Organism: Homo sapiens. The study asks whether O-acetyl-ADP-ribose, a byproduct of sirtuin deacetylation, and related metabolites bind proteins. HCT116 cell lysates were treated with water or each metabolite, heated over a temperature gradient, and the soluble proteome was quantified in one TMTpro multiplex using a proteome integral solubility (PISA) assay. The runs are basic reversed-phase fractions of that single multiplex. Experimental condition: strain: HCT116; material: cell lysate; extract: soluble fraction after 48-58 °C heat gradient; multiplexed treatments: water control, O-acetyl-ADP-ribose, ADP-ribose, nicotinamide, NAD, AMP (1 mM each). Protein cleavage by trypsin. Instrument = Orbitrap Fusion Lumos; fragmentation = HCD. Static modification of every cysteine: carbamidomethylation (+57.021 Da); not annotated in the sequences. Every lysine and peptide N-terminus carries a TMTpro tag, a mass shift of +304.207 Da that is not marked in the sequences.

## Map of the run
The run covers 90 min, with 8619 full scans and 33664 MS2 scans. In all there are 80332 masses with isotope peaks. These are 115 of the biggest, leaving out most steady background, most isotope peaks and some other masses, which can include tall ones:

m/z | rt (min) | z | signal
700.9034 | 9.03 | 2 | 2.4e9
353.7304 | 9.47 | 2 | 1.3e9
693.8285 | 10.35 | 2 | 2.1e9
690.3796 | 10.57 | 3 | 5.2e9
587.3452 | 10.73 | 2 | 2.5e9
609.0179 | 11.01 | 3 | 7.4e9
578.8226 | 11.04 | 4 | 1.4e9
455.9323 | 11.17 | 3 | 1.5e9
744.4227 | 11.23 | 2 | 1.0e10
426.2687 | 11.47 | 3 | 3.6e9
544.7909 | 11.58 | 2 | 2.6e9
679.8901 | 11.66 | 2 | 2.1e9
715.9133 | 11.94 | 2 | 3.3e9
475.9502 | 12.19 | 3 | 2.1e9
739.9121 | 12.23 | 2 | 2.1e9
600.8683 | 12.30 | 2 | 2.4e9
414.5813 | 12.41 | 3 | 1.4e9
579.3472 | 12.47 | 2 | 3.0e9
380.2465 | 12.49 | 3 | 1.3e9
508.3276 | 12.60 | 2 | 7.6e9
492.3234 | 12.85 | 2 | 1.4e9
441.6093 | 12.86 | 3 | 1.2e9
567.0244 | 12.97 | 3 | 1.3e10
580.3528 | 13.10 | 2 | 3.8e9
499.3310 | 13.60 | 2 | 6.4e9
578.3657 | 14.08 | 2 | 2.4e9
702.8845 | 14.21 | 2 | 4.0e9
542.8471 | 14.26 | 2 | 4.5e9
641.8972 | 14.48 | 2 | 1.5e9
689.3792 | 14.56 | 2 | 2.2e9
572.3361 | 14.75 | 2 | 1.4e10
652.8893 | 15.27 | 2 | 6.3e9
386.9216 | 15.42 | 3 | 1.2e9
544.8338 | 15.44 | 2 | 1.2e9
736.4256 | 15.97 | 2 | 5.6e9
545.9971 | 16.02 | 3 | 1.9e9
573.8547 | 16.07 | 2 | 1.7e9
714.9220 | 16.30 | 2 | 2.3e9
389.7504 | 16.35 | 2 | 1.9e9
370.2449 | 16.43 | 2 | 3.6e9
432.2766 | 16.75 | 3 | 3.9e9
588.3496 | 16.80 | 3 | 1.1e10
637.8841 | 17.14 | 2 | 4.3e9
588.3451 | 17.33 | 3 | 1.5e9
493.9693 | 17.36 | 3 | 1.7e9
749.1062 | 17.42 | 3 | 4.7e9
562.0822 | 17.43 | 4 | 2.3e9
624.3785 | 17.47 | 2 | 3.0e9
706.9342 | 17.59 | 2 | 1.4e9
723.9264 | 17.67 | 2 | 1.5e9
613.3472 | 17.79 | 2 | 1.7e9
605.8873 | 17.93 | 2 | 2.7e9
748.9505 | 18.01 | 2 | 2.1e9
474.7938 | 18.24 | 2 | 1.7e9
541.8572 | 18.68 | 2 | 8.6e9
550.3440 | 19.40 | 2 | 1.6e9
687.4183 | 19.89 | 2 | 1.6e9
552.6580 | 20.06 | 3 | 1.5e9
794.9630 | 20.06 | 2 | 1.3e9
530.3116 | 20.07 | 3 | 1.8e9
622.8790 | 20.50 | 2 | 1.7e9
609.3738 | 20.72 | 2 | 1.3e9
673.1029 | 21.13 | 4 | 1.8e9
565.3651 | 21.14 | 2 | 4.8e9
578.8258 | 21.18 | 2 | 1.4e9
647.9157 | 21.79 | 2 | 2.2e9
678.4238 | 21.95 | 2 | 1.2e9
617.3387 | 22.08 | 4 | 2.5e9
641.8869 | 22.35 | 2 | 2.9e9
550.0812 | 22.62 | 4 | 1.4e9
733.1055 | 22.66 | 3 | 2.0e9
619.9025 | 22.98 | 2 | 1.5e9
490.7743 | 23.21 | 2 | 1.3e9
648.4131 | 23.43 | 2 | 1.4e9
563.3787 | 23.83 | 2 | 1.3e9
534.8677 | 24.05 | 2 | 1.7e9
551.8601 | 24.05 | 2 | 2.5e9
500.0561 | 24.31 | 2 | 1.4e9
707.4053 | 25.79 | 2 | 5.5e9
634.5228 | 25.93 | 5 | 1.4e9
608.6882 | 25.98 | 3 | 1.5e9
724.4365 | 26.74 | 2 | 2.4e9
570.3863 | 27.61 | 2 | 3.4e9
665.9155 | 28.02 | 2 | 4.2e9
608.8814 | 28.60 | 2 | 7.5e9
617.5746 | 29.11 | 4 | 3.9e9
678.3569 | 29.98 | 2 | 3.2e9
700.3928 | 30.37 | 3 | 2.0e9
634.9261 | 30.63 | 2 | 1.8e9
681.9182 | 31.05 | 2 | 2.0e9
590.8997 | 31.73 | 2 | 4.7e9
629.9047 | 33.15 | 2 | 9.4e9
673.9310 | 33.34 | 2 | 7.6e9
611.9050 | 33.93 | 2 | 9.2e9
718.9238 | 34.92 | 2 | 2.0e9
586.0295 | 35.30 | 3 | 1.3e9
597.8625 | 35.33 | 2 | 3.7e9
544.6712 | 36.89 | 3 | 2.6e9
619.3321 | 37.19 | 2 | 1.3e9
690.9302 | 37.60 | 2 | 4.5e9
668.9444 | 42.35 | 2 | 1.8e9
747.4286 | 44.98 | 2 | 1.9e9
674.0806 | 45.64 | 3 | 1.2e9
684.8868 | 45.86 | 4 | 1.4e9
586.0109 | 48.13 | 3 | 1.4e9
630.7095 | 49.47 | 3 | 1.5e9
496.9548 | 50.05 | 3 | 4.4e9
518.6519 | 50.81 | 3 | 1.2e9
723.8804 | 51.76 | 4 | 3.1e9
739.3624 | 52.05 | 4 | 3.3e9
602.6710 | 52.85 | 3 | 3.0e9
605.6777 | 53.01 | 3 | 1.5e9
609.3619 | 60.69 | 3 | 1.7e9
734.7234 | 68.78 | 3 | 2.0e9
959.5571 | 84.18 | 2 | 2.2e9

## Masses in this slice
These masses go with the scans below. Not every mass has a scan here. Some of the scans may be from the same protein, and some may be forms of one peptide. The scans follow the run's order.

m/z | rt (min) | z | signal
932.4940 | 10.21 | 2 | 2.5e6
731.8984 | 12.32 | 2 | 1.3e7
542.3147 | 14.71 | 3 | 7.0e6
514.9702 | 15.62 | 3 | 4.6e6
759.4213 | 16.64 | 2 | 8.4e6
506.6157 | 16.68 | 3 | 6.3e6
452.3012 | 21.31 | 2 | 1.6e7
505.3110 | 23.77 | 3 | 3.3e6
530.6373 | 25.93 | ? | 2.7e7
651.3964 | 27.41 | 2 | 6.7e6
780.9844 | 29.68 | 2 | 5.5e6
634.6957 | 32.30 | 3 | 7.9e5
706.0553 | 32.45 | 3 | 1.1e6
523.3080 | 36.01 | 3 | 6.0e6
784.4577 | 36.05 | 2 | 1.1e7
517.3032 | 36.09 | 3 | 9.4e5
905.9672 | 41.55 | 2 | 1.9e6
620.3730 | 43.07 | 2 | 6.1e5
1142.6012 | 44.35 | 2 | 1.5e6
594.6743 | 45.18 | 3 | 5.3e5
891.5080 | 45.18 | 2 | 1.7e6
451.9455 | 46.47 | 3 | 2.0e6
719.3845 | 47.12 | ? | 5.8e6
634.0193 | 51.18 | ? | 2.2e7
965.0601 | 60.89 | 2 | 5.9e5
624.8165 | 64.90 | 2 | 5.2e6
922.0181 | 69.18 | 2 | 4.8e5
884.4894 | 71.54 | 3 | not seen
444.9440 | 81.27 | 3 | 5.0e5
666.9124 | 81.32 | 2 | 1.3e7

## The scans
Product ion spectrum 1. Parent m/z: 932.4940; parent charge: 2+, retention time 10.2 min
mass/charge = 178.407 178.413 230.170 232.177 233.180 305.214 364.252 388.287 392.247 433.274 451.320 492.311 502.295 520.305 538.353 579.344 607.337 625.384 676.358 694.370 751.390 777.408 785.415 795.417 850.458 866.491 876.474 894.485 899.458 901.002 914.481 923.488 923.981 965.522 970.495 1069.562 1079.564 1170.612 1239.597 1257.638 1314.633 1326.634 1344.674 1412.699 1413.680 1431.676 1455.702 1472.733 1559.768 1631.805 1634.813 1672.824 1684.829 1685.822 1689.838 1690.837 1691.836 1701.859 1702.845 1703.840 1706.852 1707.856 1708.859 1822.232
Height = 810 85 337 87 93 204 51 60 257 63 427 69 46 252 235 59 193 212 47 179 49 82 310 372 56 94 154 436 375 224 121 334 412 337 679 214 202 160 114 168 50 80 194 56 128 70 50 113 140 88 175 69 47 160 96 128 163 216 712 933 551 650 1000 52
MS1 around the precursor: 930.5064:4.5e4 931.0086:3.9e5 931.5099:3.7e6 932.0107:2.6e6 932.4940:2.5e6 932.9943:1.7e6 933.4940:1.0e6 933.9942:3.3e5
Best candidate: SQSSTVANCSSK [high]
Source protein: E3 ubiquitin-protein ligase SH3RF1 (SH3RF1, Q7Z6J0)
Ions assigned: 451.320 = y1 | 538.353 = y2 | 625.384 = y3 | 785.415 = y4 | 899.458 = y5 | 970.495 = y6 | 1069.562 = y7 | 1170.612 = y8 | 1257.638 = y9 | 1344.674 = y10 | 1472.733 = y11 | 392.247 = b1 | 520.305 = b2 | 607.337 = b3 | 694.370 = b4 | 795.417 = b5 | 894.485 = b6 | 965.522 = b7 | 1079.564 = b8 | 1239.597 = b9 | 1326.634 = b10 | 1455.702 = y11-NH3 | 502.295 = b2-H2O | 676.358 = b4-H2O | 777.408 = b5-H2O | 876.474 = b6-H2O | 364.252 = a1 | 492.311 = a2 | 579.344 = a3 | 866.491 = a6 | 923.488 = parent-H2O++ | 923.981 = parent-NH3++ | 305.214 = tag ion

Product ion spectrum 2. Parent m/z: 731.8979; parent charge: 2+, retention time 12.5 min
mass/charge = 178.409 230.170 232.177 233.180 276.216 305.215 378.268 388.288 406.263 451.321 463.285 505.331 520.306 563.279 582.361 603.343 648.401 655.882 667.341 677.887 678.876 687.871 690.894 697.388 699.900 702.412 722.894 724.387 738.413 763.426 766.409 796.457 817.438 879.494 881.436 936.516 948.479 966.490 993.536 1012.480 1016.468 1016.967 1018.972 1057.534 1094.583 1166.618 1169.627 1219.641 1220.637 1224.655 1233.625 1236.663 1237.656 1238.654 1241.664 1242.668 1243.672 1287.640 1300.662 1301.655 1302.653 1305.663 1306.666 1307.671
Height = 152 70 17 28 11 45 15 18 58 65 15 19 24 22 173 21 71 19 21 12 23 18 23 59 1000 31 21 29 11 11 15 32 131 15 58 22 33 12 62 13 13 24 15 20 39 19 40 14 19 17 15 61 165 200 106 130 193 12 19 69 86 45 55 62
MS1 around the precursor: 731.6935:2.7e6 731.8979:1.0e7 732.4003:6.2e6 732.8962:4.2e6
Best candidate: TGGM[Oxidation]VDMK [fairly high]
Source protein: Splicing factor C9orf78 (C9orf78, Q9NZ63)
Ions assigned: 451.321 = y1 | 582.361 = y2 | 697.388 = y3 | 796.457 = y4 | 1057.534 = y7 | 406.263 = b1 | 463.285 = b2 | 520.306 = b3 | 667.341 = b4 | 766.409 = b5 | 881.436 = b6 | 1012.480 = b7 | 879.494 = y5-CH4SO | 936.516 = y6-CH4SO | 993.536 = y7-CH4SO | 603.343 = b4-CH4SO | 702.412 = b5-CH4SO | 817.438 = b6-CH4SO | 948.479 = b7-CH4SO | 378.268 = a1 | 738.413 = a5 | 699.900 = parent-CH4SO++ | 722.894 = parent-H2O++ | 305.215 = tag ion

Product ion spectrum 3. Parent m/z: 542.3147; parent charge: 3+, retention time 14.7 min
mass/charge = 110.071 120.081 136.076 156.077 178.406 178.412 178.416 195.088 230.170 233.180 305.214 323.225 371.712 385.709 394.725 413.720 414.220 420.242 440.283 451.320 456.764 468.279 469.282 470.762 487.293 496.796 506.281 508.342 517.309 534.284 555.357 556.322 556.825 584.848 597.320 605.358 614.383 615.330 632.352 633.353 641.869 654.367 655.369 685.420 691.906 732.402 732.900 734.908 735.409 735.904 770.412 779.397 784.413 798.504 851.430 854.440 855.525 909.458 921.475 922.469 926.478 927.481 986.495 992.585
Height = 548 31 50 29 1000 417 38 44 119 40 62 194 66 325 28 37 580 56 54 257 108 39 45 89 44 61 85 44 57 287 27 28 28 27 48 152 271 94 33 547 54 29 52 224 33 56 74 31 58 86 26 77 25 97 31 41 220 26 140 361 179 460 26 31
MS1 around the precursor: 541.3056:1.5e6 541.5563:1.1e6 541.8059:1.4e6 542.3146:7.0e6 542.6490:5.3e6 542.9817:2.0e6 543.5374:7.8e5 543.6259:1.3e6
Best candidate: DNVHGLAYK [high]
Source protein: G patch domain-containing protein 1 (GPATCH1, Q9BRR8)
Ions assigned: 451.320 = y1 | 614.383 = y2 | 685.420 = y3 | 798.504 = y4 | 855.525 = y5 | 992.585 = y6 | 496.796 = y6++ | 420.242 = b1 | 534.284 = b2 | 633.353 = b3 | 770.412 = b4 | 385.709 = b4++ | 414.220 = b5++ | 470.762 = b6++ | 506.281 = b7++ | 605.358 = a3 | 195.088 = int. HG | 110.071 = immonium H | 136.076 = immonium Y | 305.214 = tag ion

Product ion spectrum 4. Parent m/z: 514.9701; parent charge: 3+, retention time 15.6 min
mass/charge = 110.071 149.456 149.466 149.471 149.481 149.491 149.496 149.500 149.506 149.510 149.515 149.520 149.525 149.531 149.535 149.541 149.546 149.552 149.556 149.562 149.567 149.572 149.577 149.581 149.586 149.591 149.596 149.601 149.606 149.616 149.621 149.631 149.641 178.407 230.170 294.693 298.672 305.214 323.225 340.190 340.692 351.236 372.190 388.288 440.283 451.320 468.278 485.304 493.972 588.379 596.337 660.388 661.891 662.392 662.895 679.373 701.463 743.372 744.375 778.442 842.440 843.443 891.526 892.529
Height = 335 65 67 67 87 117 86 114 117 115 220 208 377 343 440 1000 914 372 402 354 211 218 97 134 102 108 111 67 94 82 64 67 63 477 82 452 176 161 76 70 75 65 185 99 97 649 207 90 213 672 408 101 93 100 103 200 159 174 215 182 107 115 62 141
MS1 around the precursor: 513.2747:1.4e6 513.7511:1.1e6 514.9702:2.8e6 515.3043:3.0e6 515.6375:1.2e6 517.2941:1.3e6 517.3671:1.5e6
Best candidate: YQM[Oxidation]VIHK [high]
Source protein: Arginyl-tRNA--protein transferase 1 (ATE1, O95260)
Ions assigned: 451.320 = y1 | 588.379 = y2 | 294.693 = y2++ | 701.463 = y3 | 351.236 = y3++ | 468.278 = b1 | 596.337 = b2 | 743.372 = b3 | 842.440 = b4 | 679.373 = b3-CH4SO | 778.442 = b4-CH4SO | 891.526 = b5-CH4SO | 440.283 = a1 | 110.071 = immonium H | 305.214 = tag ion | 843.443 = b4 isotope

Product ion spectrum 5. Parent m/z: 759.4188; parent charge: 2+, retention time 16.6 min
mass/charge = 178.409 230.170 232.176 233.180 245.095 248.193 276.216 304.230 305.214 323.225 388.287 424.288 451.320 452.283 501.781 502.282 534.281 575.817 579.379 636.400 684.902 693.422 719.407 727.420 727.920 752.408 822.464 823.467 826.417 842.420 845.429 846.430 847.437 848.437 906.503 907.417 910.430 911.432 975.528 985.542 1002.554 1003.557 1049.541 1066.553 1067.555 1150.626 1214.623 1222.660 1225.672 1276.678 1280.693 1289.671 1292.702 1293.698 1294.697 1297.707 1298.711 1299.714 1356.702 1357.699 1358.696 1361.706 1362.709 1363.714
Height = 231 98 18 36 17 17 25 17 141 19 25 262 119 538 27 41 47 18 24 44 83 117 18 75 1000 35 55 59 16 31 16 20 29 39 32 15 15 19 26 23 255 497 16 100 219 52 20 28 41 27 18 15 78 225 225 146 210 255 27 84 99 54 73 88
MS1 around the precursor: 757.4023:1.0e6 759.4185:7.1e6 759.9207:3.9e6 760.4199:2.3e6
Best candidate: FPM[Oxidation]EGGQK [high]
Source protein: SH3 and PX domain-containing protein 2B (SH3PXD2B, A1X283)
Ions assigned: 451.320 = y1 | 579.379 = y2 | 636.400 = y3 | 693.422 = y4 | 822.464 = y5 | 1066.553 = y7 | 452.283 = b1 | 1002.554 = y7-CH4SO | 424.288 = a1 | 727.420 = parent-CH4SO++ | 305.214 = tag ion | 823.467 = y5 isotope

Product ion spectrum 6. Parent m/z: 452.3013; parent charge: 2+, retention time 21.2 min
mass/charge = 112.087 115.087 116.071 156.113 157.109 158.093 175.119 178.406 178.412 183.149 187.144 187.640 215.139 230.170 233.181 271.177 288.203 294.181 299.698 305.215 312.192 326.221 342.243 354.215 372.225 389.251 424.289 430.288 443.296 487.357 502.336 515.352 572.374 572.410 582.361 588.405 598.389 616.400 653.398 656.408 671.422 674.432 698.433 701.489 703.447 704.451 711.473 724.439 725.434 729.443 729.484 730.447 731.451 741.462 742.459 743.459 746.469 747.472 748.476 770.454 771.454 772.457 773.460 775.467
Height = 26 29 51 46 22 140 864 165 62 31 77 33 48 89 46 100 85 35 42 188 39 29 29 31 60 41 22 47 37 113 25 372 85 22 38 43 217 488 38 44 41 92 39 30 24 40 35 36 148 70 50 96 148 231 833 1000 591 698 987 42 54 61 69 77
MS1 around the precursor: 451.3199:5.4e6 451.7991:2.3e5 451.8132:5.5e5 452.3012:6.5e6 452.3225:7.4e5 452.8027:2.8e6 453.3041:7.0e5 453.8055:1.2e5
Best candidate: not identified

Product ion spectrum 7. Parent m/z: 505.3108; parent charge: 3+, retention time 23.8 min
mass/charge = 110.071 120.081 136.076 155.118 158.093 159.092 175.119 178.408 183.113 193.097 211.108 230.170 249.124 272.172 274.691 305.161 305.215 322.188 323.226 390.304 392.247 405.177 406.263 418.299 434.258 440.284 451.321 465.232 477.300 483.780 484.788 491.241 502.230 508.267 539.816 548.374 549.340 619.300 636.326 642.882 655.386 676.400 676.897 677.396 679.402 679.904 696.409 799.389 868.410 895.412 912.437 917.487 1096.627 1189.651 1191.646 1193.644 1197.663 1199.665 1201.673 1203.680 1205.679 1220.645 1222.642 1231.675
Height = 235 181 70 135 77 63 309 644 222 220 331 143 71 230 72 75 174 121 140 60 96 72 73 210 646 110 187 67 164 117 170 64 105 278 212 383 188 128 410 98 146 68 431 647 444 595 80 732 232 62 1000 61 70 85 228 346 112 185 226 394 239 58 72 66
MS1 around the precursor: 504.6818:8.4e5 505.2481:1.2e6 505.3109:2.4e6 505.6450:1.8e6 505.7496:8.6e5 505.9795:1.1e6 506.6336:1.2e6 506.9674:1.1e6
Best candidate: IMFNRPK [fairly high]
Source protein: Enoyl-CoA delta isomerase 2 (ECI2, O75521)
Ions assigned: 451.321 = y1 | 548.374 = y2 | 274.691 = y2++ | 1096.627 = y6 | 418.299 = b1 | 549.340 = b2 | 696.409 = b3 | 483.780 = b5++ | 390.304 = a1 | 120.081 = immonium F | 305.215 = tag ion

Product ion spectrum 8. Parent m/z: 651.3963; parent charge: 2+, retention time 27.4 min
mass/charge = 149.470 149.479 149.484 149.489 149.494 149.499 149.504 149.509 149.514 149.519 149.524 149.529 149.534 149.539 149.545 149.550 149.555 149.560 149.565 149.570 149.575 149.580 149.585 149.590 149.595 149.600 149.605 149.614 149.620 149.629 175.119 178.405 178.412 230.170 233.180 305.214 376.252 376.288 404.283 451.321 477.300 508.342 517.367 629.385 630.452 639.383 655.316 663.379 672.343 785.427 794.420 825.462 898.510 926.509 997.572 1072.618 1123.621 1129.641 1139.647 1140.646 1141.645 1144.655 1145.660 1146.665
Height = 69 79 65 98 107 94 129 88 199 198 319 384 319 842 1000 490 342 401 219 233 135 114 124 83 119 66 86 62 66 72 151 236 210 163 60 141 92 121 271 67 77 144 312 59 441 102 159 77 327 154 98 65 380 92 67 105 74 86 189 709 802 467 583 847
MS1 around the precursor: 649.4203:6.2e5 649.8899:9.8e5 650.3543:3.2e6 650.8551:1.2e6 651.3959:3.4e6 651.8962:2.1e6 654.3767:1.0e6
Best candidate: VLLPTGNQR [low]
Source protein: Smoothelin (SMTN, P53814), if the peptide is right
Ions assigned: 175.119 = y1 | 672.343 = y6 | 785.427 = y7 | 898.510 = y8 | 404.283 = b1 | 517.367 = b2 | 630.452 = b3 | 655.316 = y6-NH3 | 376.288 = a1 | 305.214 = tag ion

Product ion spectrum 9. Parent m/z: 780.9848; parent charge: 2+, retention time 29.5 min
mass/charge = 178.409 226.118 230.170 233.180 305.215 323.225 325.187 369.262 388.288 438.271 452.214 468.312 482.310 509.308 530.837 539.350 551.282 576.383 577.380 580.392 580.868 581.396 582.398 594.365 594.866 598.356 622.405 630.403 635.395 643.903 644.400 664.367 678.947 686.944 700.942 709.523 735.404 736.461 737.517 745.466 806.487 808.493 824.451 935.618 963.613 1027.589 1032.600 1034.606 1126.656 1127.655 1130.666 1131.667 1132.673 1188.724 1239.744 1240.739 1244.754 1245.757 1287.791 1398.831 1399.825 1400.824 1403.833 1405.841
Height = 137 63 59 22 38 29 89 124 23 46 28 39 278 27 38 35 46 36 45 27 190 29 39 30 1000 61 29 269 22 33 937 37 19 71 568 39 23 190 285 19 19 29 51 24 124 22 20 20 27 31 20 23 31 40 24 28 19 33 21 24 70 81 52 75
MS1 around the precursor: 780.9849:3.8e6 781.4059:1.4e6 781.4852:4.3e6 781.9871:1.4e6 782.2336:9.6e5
Best candidate: KPEPQVLAA [high]
Source protein: Importin-4 (IPO4, Q8TEX9)
Ions assigned: 598.356 = y6 | 824.451 = y8 | 737.517 = b1 | 963.613 = b3 | 530.837 = b4++ | 1188.724 = b5 | 594.866 = b5++ | 1287.791 = b6 | 644.400 = b6++ | 700.942 = b7++ | 736.461 = b8++ | 635.395 = b6-H2O++ | 709.523 = a1 | 935.618 = a3 | 226.118 = int. PQ | 325.187 = int. PQV | 438.271 = int. PQVL | 452.214 = int. PEPQ | 509.308 = int. PQVLA | 551.282 = int. PEPQV | 664.367 = int. PEPQVL | 305.215 = tag ion

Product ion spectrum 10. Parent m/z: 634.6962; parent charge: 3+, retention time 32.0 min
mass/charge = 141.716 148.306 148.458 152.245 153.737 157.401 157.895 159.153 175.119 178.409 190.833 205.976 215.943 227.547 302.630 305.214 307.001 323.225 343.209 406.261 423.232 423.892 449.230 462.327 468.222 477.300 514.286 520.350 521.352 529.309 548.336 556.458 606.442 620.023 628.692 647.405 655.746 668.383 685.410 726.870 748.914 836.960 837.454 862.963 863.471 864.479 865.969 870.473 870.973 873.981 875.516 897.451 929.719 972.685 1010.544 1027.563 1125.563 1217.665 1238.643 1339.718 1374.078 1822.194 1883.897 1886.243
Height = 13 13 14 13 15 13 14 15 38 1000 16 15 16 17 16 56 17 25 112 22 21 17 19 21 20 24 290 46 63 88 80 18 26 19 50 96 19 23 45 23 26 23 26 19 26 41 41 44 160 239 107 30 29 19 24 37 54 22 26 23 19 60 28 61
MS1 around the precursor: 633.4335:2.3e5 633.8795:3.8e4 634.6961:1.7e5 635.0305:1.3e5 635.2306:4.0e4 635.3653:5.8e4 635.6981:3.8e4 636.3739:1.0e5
Best candidate: TAAVIDLNDRPIGSR [high]
Source protein: RNA-binding protein 12 (RBM12, Q9NTZ6)
Ions assigned: 175.119 = y1 | 529.309 = y5 | 685.410 = y6 | 343.209 = y6++ | 1027.563 = y9 | 514.286 = y9++ | 748.914 = y14++ | 406.261 = b1 | 477.300 = b2 | 548.336 = b3 | 647.405 = b4 | 875.516 = b6 | 1217.665 = b9 | 864.479 = b14++ | 668.383 = y6-NH3 | 897.451 = y8-NH3 | 449.230 = y8-NH3++ | 1010.544 = y9-NH3 | 1125.563 = y10-NH3 | 1238.643 = y11-NH3 | 628.692 = parent-H2O+++ | 305.214 = tag ion

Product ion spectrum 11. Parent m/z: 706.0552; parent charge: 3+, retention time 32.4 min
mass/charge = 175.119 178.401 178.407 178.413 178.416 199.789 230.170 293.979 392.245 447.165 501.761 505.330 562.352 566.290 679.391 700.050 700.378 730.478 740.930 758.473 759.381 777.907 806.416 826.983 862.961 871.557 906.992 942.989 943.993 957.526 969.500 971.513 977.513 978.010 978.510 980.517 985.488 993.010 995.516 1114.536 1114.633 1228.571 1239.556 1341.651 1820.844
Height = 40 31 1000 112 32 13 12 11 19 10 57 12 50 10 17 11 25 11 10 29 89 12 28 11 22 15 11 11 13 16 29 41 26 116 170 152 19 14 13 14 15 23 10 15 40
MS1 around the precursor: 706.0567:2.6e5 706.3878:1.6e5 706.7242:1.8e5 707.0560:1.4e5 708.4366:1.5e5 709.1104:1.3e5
Best candidate: SLGPVLNESRPVVCER [high]
Source protein: E3 ubiquitin-protein ligase SH3RF1 (SH3RF1, Q7Z6J0)
Ions assigned: 175.119 = y1 | 759.381 = y6 | 501.761 = y8++ | 777.907 = y13++ | 806.416 = y14++ | 862.961 = y15++ | 392.245 = b1 | 505.330 = b2 | 562.352 = b3 | 758.473 = b5 | 871.557 = b6 | 1114.633 = b8 | 679.391 = b10++ | 826.983 = b13++ | 971.513 = b15++ | 447.165 = y3-NH3 | 985.488 = y8-NH3 | 1114.536 = y9-NH3 | 1228.571 = y10-NH3 | 1341.651 = y11-NH3 | 730.478 = a5 | 700.050 = parent-H2O+++ | 700.378 = parent-NH3+++

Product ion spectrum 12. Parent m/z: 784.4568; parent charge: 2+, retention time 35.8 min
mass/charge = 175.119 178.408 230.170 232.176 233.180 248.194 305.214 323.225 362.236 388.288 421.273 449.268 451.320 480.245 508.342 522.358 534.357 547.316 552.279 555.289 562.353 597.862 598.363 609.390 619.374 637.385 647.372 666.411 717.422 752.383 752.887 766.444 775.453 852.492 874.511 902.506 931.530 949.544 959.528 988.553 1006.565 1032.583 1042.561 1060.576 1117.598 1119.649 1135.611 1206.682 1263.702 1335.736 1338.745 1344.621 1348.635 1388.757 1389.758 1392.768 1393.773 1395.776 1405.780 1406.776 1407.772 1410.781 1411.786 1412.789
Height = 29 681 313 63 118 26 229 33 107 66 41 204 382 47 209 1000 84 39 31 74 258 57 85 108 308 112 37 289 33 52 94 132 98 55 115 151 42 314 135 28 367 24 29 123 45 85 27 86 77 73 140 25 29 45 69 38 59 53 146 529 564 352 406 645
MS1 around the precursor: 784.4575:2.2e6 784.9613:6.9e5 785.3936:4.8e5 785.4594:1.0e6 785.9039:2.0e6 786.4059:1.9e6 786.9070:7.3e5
Best candidate: GSLGPWGTGK [high]
Source protein: SH3 and PX domain-containing protein 2B (SH3PXD2B, A1X283)
Ions assigned: 451.320 = y1 | 508.342 = y2 | 609.390 = y3 | 666.411 = y4 | 852.492 = y5 | 949.544 = y6 | 1006.565 = y7 | 1119.649 = y8 | 1206.682 = y9 | 362.236 = b1 | 449.268 = b2 | 562.353 = b3 | 619.374 = b4 | 902.506 = b6 | 959.528 = b7 | 1060.576 = b8 | 1117.598 = b9 | 931.530 = y6-H2O | 988.553 = y7-H2O | 1042.561 = b8-H2O | 421.273 = a2 | 534.357 = a3 | 874.511 = a6 | 1032.583 = a8 | 775.453 = parent-H2O++ | 305.214 = tag ion

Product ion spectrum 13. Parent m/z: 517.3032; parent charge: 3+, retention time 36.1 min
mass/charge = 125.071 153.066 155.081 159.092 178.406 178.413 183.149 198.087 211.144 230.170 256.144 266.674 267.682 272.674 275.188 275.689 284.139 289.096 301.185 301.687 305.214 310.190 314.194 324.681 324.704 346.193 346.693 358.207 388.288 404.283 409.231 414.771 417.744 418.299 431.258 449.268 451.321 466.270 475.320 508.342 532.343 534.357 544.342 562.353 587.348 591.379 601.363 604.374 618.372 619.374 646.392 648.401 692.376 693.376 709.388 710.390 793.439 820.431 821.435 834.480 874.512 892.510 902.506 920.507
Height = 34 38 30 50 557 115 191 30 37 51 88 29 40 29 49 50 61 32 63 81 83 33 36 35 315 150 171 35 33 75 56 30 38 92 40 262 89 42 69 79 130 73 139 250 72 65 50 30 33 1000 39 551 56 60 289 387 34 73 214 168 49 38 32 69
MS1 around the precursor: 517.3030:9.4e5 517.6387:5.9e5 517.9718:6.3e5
Compared with scan 12, the neutral mass is about 18.01 Da lighter. Shared peaks include scan 12's b2, b3, b4, b6, y1 and y2. Moved by the same mass: that scan's y3 to 591.379, y4 to 648.401, y5 to 834.480.
Best candidate: GSLGPWGT[Dehydrated]GK [fairly high]
Source protein: SH3 and PX domain-containing protein 2B (SH3PXD2B, A1X283)
Ions assigned: 451.321 = y1 | 508.342 = y2 | 591.379 = y3 | 648.401 = y4 | 324.704 = y4++ | 834.480 = y5 | 417.744 = y5++ | 466.270 = y6++ | 449.268 = b2 | 562.353 = b3 | 619.374 = b4 | 902.506 = b6 | 409.231 = y5-NH3++ | 431.258 = b2-H2O | 544.342 = b3-H2O | 601.363 = b4-H2O | 534.357 = a3 | 874.512 = a6 | 155.081 = int. GP | 198.087 = int. GT[Dehydrated]G | 256.144 = int. PW-CO | 284.139 = int. PW | 159.092 = immonium W | 305.214 = tag ion

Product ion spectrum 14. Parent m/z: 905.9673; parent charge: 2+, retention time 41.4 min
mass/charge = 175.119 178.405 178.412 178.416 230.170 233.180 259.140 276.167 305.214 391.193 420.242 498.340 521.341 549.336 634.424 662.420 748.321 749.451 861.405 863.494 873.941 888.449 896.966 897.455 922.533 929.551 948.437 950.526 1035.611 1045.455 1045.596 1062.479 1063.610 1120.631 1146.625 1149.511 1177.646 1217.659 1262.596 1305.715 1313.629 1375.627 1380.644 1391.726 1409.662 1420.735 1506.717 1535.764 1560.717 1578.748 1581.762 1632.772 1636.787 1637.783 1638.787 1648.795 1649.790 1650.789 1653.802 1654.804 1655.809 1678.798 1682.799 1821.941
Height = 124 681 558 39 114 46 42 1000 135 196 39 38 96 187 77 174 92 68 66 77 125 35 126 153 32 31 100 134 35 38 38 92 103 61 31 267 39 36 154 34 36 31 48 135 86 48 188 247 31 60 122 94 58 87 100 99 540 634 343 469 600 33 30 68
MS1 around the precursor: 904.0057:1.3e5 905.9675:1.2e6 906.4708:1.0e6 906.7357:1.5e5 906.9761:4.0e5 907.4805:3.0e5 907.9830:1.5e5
Best candidate: PFLSNSLGGQDDTR [high]
Source protein: SH3 and PX domain-containing protein 2B (SH3PXD2B, A1X283)
Ions assigned: 175.119 = y1 | 276.167 = y2 | 391.193 = y3 | 748.321 = y7 | 861.405 = y8 | 948.437 = y9 | 1062.479 = y10 | 1149.511 = y11 | 1262.596 = y12 | 1409.662 = y13 | 549.336 = b2 | 662.420 = b3 | 749.451 = b4 | 863.494 = b5 | 950.526 = b6 | 1063.610 = b7 | 1120.631 = b8 | 1177.646 = b9 | 1305.715 = b10 | 1420.735 = b11 | 1535.764 = b12 | 259.140 = y2-NH3 | 1045.455 = y10-NH3 | 1045.596 = b7-H2O | 521.341 = a2 | 634.424 = a3 | 922.533 = a6 | 1035.611 = a7 | 896.966 = parent-H2O++ | 897.455 = parent-NH3++ | 305.214 = tag ion

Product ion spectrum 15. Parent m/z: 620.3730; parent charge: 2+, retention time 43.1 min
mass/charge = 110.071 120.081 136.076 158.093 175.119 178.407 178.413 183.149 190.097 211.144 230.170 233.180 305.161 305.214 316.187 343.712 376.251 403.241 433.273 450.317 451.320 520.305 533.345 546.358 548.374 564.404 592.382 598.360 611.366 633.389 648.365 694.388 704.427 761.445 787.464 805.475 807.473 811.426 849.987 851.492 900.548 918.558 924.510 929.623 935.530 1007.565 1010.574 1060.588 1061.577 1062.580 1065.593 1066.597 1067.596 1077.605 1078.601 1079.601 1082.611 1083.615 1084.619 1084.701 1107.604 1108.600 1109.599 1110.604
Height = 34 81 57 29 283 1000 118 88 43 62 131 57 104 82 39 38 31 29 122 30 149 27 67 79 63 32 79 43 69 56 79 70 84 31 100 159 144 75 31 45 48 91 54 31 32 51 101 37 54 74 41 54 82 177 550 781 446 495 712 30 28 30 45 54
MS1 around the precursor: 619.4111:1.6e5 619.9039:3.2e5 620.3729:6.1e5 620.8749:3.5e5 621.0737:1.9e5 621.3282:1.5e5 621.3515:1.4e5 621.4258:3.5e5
Best candidate: QLSATIFR [high]
Source protein: Importin-4 (IPO4, Q8TEX9)
Ions assigned: 175.119 = y1 | 694.388 = y6 | 807.473 = y7 | 433.273 = b1 | 546.358 = b2 | 633.389 = b3 | 704.427 = b4 | 805.475 = b5 | 918.558 = b6 | 158.093 = y1-NH3 | 305.161 = y2-NH3 | 787.464 = b5-H2O | 900.548 = b6-H2O | 611.366 = parent-H2O++ | 120.081 = immonium F | 305.214 = tag ion

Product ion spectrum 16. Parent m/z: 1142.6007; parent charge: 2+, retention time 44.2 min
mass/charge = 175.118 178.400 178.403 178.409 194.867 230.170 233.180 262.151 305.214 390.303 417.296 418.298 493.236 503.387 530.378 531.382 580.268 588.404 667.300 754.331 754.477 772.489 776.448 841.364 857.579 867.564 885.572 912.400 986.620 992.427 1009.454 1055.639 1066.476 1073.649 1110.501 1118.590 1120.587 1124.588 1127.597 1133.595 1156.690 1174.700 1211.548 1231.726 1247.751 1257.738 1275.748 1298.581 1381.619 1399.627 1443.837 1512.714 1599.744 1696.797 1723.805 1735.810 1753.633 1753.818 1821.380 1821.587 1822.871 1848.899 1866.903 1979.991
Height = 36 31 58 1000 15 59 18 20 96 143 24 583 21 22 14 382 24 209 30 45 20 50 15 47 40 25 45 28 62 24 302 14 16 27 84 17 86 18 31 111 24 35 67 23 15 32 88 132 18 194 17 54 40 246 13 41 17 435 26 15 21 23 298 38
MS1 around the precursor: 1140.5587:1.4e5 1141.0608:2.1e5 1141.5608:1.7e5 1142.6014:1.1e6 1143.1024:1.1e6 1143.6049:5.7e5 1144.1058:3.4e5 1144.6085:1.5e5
Best candidate: LLGPSLTSTTPASSSSGSSSR [high]
Source protein: Smoothelin (SMTN, P53814)
Ions assigned: 175.118 = y1 | 262.151 = y2 | 493.236 = y5 | 580.268 = y6 | 667.300 = y7 | 754.331 = y8 | 841.364 = y9 | 912.400 = y10 | 1009.454 = y11 | 1110.501 = y12 | 1211.548 = y13 | 1298.581 = y14 | 1399.627 = y15 | 1512.714 = y16 | 1599.744 = y17 | 1696.797 = y18 | 1753.818 = y19 | 1866.903 = y20 | 418.298 = b1 | 531.382 = b2 | 588.404 = b3 | 772.489 = b5 | 885.572 = b6 | 986.620 = b7 | 1073.649 = b8 | 1174.700 = b9 | 1275.748 = b10 | 1443.837 = b12 | 992.427 = y11-NH3 | 1381.619 = y15-H2O | 1735.810 = y19-H2O | 1848.899 = y20-H2O | 754.477 = b5-H2O | 867.564 = b6-H2O | 1055.639 = b8-H2O | 1156.690 = b9-H2O | 1257.738 = b10-H2O | 390.303 = a1 | 503.387 = a2 | 857.579 = a6 | 1247.751 = a10 | 1133.595 = parent-H2O++ | 305.214 = tag ion

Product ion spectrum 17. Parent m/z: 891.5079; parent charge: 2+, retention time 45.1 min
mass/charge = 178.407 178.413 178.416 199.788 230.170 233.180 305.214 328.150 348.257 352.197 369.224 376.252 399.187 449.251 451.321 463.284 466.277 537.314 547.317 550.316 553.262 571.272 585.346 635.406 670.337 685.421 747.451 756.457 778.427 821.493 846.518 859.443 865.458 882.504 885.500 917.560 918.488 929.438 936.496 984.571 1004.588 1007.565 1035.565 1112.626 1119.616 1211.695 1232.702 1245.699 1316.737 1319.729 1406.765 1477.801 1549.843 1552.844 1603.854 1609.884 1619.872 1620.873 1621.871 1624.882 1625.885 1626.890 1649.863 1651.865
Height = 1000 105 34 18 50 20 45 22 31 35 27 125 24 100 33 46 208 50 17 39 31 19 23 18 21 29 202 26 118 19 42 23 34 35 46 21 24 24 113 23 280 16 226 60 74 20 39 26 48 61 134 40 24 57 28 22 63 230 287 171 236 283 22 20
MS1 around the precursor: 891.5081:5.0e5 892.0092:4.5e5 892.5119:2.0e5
Best candidate: ASSLDSAVPIAPPPR [high]
Source protein: E3 ubiquitin-protein ligase SH3RF1 (SH3RF1, Q7Z6J0)
Ions assigned: 369.224 = y3 | 466.277 = y4 | 537.314 = y5 | 747.451 = y7 | 846.518 = y8 | 917.560 = y9 | 1004.588 = y10 | 1119.616 = y11 | 1232.702 = y12 | 1319.729 = y13 | 1406.765 = y14 | 376.252 = b1 | 463.284 = b2 | 550.316 = b3 | 778.427 = b5 | 865.458 = b6 | 936.496 = b7 | 1035.565 = b8 | 1245.699 = b10 | 1316.737 = b11 | 352.197 = y3-NH3 | 449.251 = y4-NH3 | 918.488 = b7-H2O | 348.257 = a1 | 1007.565 = a8 | 882.504 = parent-H2O++ | 305.214 = tag ion

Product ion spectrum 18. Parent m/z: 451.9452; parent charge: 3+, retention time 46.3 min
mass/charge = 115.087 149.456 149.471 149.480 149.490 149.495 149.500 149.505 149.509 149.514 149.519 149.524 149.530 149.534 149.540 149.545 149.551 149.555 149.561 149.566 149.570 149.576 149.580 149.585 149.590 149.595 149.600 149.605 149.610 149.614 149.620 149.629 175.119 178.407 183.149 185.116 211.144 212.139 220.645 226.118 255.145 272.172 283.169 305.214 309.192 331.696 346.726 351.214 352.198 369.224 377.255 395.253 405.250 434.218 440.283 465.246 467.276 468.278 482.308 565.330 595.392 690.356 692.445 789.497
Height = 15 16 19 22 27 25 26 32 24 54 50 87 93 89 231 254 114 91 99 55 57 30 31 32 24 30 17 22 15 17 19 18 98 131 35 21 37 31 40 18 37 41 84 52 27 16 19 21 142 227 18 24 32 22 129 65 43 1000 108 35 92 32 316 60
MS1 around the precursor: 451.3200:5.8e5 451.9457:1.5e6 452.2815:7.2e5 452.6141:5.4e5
Best candidate: YPPPLIPPR [high]
Source protein: Beta-adrenergic receptor kinase 1 (GRK2, P25098) (or a close relative)
Ions assigned: 175.119 = y1 | 272.172 = y2 | 369.224 = y3 | 185.116 = y3++ | 482.308 = y4 | 595.392 = y5 | 692.445 = y6 | 346.726 = y6++ | 789.497 = y7 | 395.253 = y7++ | 468.278 = b1 | 565.330 = b2 | 255.145 = y2-NH3 | 351.214 = y3-H2O | 352.198 = y3-NH3 | 440.283 = a1 | 183.149 = int. PL-CO | 211.144 = int. PL | 405.250 = int. PPPL | 305.214 = tag ion

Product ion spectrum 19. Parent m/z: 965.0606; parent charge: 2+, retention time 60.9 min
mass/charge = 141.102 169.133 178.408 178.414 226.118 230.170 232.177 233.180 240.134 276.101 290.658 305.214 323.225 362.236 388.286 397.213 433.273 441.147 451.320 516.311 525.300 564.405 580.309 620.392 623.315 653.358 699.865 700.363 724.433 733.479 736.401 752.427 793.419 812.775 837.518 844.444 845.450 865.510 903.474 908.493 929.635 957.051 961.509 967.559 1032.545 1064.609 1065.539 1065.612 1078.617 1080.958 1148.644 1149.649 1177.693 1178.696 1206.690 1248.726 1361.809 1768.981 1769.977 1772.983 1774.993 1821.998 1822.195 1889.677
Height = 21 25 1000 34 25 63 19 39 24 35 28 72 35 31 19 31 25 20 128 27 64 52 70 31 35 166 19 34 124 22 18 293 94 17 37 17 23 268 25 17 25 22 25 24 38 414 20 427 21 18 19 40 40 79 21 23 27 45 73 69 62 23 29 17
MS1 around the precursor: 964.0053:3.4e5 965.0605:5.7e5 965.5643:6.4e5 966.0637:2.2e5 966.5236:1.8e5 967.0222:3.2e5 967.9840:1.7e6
Best candidate: GYQVIPGSVCLK [high]
Source protein: RNA-binding protein 12 (RBM12, Q9NTZ6)
Ions assigned: 451.320 = y1 | 564.405 = y2 | 724.433 = y3 | 967.559 = y6 | 1064.609 = y7 | 1177.693 = y8 | 362.236 = b1 | 525.300 = b2 | 653.358 = b3 | 752.427 = b4 | 865.510 = b5 | 837.518 = a5 | 305.214 = tag ion | 1065.612 = y7 isotope

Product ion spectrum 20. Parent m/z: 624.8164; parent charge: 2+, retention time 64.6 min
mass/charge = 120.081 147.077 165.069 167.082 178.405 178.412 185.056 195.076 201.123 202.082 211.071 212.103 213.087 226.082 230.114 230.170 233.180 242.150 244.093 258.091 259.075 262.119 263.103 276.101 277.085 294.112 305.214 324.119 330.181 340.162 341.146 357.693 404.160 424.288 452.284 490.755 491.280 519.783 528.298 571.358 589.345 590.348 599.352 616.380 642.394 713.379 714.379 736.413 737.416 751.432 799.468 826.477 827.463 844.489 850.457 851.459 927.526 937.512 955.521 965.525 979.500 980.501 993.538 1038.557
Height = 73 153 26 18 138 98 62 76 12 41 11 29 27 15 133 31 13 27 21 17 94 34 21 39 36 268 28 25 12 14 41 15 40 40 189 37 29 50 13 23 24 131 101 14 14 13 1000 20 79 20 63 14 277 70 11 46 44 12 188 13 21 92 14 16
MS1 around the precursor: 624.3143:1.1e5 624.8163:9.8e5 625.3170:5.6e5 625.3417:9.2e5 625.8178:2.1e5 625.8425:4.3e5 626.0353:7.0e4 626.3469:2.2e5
Best candidate: FFDLQM[Oxidation]Q [high]
Source protein: SH3 and PX domain-containing protein 2B (SH3PXD2B, A1X283) (or a close relative)
Ions assigned: 147.077 = y1 | 294.112 = y2 | 452.284 = b1 | 599.352 = b2 | 714.379 = b3 | 827.463 = b4 | 955.521 = b5 | 230.114 = y2-CH4SO | 276.101 = y2-H2O | 277.085 = y2-NH3 | 404.160 = y3-H2O | 937.512 = b5-H2O | 1038.557 = b6-CH4SO | 424.288 = a1 | 571.358 = a2 | 799.468 = a4 | 927.526 = a5 | 242.150 = int. LQ | 263.103 = int. FD | 120.081 = immonium F | 305.214 = tag ion

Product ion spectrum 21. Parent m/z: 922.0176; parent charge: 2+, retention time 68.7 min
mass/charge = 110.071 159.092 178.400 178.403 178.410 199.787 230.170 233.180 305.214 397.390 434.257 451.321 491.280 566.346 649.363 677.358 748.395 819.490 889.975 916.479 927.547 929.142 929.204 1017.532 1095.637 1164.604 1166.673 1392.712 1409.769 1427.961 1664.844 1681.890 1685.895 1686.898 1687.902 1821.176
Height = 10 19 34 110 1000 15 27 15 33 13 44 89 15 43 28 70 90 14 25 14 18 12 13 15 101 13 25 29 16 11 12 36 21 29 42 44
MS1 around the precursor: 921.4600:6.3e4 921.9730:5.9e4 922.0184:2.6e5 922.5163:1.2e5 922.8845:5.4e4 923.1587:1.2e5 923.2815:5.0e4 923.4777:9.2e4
Best candidate: EGWAPATFIDK [high]
Source protein: SH3 and PX domain-containing protein 2B (SH3PXD2B, A1X283)
Ions assigned: 451.321 = y1 | 566.346 = y2 | 927.547 = y5 | 1095.637 = y7 | 1166.673 = y8 | 1409.769 = y10 | 434.257 = b1 | 491.280 = b2 | 677.358 = b3 | 748.395 = b4 | 916.479 = b6 | 1017.532 = b7 | 1164.604 = b8 | 1392.712 = b10 | 649.363 = a3 | 159.092 = immonium W | 305.214 = tag ion

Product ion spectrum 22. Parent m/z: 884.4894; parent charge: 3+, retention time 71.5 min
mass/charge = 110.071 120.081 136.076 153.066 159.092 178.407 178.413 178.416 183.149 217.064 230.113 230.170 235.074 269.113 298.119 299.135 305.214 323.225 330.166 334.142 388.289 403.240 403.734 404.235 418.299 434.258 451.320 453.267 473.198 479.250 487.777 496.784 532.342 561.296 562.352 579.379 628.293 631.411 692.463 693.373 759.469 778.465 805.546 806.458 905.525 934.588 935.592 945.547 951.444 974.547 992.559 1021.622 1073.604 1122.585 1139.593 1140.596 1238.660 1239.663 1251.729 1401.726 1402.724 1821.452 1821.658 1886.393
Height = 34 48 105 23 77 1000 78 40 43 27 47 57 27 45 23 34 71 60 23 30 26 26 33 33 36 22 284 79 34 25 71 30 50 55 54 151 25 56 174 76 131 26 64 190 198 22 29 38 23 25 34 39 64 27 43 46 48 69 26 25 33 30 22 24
Best candidate: ETTGIVSM[Oxidation]VYTQSEILQK [high]
Source protein: Vacuolar protein sorting-associated protein 45 (VPS45, Q9NRW7)
Ions assigned: 451.320 = y1 | 579.379 = y2 | 692.463 = y3 | 805.546 = y4 | 934.588 = y5 | 1021.622 = y6 | 434.258 = b1 | 693.373 = b4 | 806.458 = b5 | 905.525 = b6 | 992.559 = b7 | 1139.593 = b8 | 1238.660 = b9 | 1401.726 = b10 | 562.352 = y2-NH3 | 974.547 = b7-H2O | 778.465 = a5 | 330.166 = int. SEI | 334.142 = int. VSM[Oxidation] | 136.076 = immonium Y | 305.214 = tag ion | 1140.596 = b8 isotope | 1239.663 = b9 isotope | 1402.724 = b10 isotope

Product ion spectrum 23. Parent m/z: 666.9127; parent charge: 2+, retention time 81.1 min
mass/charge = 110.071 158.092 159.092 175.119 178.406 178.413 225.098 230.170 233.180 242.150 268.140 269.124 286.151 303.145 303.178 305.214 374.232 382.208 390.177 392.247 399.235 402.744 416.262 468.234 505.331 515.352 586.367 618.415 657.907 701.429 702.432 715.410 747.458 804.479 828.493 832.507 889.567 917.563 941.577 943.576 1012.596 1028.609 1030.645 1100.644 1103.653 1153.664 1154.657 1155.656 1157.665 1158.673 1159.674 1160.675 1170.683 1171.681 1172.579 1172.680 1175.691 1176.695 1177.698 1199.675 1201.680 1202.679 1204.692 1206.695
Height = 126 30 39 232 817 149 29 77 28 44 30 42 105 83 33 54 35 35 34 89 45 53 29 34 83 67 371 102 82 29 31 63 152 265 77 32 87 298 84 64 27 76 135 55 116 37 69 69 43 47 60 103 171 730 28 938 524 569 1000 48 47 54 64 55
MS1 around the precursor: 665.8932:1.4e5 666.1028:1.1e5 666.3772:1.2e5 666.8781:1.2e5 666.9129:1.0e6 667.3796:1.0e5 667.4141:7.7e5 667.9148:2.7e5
Best candidate: SLLEGLLQR [high]
Source protein: Beta-adrenergic receptor kinase 1 (GRK2, P25098) (or a close relative)
Ions assigned: 175.119 = y1 | 303.178 = y2 | 416.262 = y3 | 586.367 = y5 | 715.410 = y6 | 828.493 = y7 | 941.577 = y8 | 392.247 = b1 | 505.331 = b2 | 618.415 = b3 | 747.458 = b4 | 804.479 = b5 | 917.563 = b6 | 1030.645 = b7 | 158.092 = y1-NH3 | 286.151 = y2-NH3 | 399.235 = y3-NH3 | 889.567 = a6 | 657.907 = parent-H2O++ | 305.214 = tag ion

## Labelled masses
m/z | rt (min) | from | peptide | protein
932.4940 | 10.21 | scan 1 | SQSSTVANCSSK | SH3RF1
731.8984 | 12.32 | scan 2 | TGGM[Oxidation]VDMK | C9orf78
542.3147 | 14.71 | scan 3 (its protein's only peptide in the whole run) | DNVHGLAYK | GPATCH1 (rests on one peptide)
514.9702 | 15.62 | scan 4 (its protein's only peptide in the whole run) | YQM[Oxidation]VIHK | ATE1 (rests on one peptide)
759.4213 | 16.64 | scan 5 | FPM[Oxidation]EGGQK | SH3PXD2B
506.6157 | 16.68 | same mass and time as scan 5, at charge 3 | FPM[Oxidation]EGGQK | SH3PXD2B
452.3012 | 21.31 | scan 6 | not assigned | -
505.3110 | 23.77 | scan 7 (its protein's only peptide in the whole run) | IMFNRPK | ECI2 (rests on one peptide)
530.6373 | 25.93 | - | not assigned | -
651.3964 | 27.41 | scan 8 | VLLPTGNQR (uncertain) | SMTN, if the peptide is right
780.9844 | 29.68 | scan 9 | KPEPQVLAA | IPO4
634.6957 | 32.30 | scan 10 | TAAVIDLNDRPIGSR | RBM12
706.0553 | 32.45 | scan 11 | SLGPVLNESRPVVCER | SH3RF1
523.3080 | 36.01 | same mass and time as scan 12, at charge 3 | GSLGPWGTGK | SH3PXD2B
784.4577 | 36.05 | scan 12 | GSLGPWGTGK | SH3PXD2B
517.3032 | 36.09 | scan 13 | GSLGPWGT[Dehydrated]GK | SH3PXD2B
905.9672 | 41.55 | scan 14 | PFLSNSLGGQDDTR | SH3PXD2B
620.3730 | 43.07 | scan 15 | QLSATIFR | IPO4
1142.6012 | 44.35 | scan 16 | LLGPSLTSTTPASSSSGSSSR | SMTN
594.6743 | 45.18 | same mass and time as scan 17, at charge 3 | ASSLDSAVPIAPPPR | SH3RF1
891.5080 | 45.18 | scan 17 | ASSLDSAVPIAPPPR | SH3RF1
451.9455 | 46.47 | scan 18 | YPPPLIPPR | GRK2 (or a close relative)
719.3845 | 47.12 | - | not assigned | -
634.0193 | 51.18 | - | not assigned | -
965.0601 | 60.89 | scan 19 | GYQVIPGSVCLK | RBM12
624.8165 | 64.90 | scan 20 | FFDLQM[Oxidation]Q | SH3PXD2B (or a close relative)
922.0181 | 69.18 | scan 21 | EGWAPATFIDK | SH3PXD2B
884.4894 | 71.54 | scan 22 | ETTGIVSM[Oxidation]VYTQSEILQK | VPS45
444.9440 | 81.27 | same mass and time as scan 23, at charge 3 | SLLEGLLQR | GRK2 (or a close relative)
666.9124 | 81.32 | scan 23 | SLLEGLLQR | GRK2 (or a close relative)

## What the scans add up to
- Scans 1, 11 and 17: 3 peptides of E3 ubiquitin-protein ligase SH3RF1 (SH3RF1, Q7Z6J0). These scans cover residues 99-110, 799-813 and 818-833 of its 888 residues.
- Scans 5, 12, 13, 14, 20 and 21: 5 peptides of SH3 and PX domain-containing protein 2B (SH3PXD2B, A1X283). These scans cover residues 48-54, 59-66, 414-424, 806-819 and 822-831 of its 911 residues. 1 of the peptides could also come from a close relative.
- Scans 9 and 15: 2 peptides of Importin-4 (IPO4, Q8TEX9). These scans cover residues 102-109 and 976-984 of its 1081 residues.
- Scans 10 and 19: 2 peptides of RNA-binding protein 12 (RBM12, Q9NTZ6). These scans cover residues 878-889 and 911-925 of its 932 residues.
- Scans 18 and 23: 2 peptides of Beta-adrenergic receptor kinase 1 (GRK2, P25098). These scans cover residues 423-431 and 466-474 of its 689 residues. Each could also come from a close relative.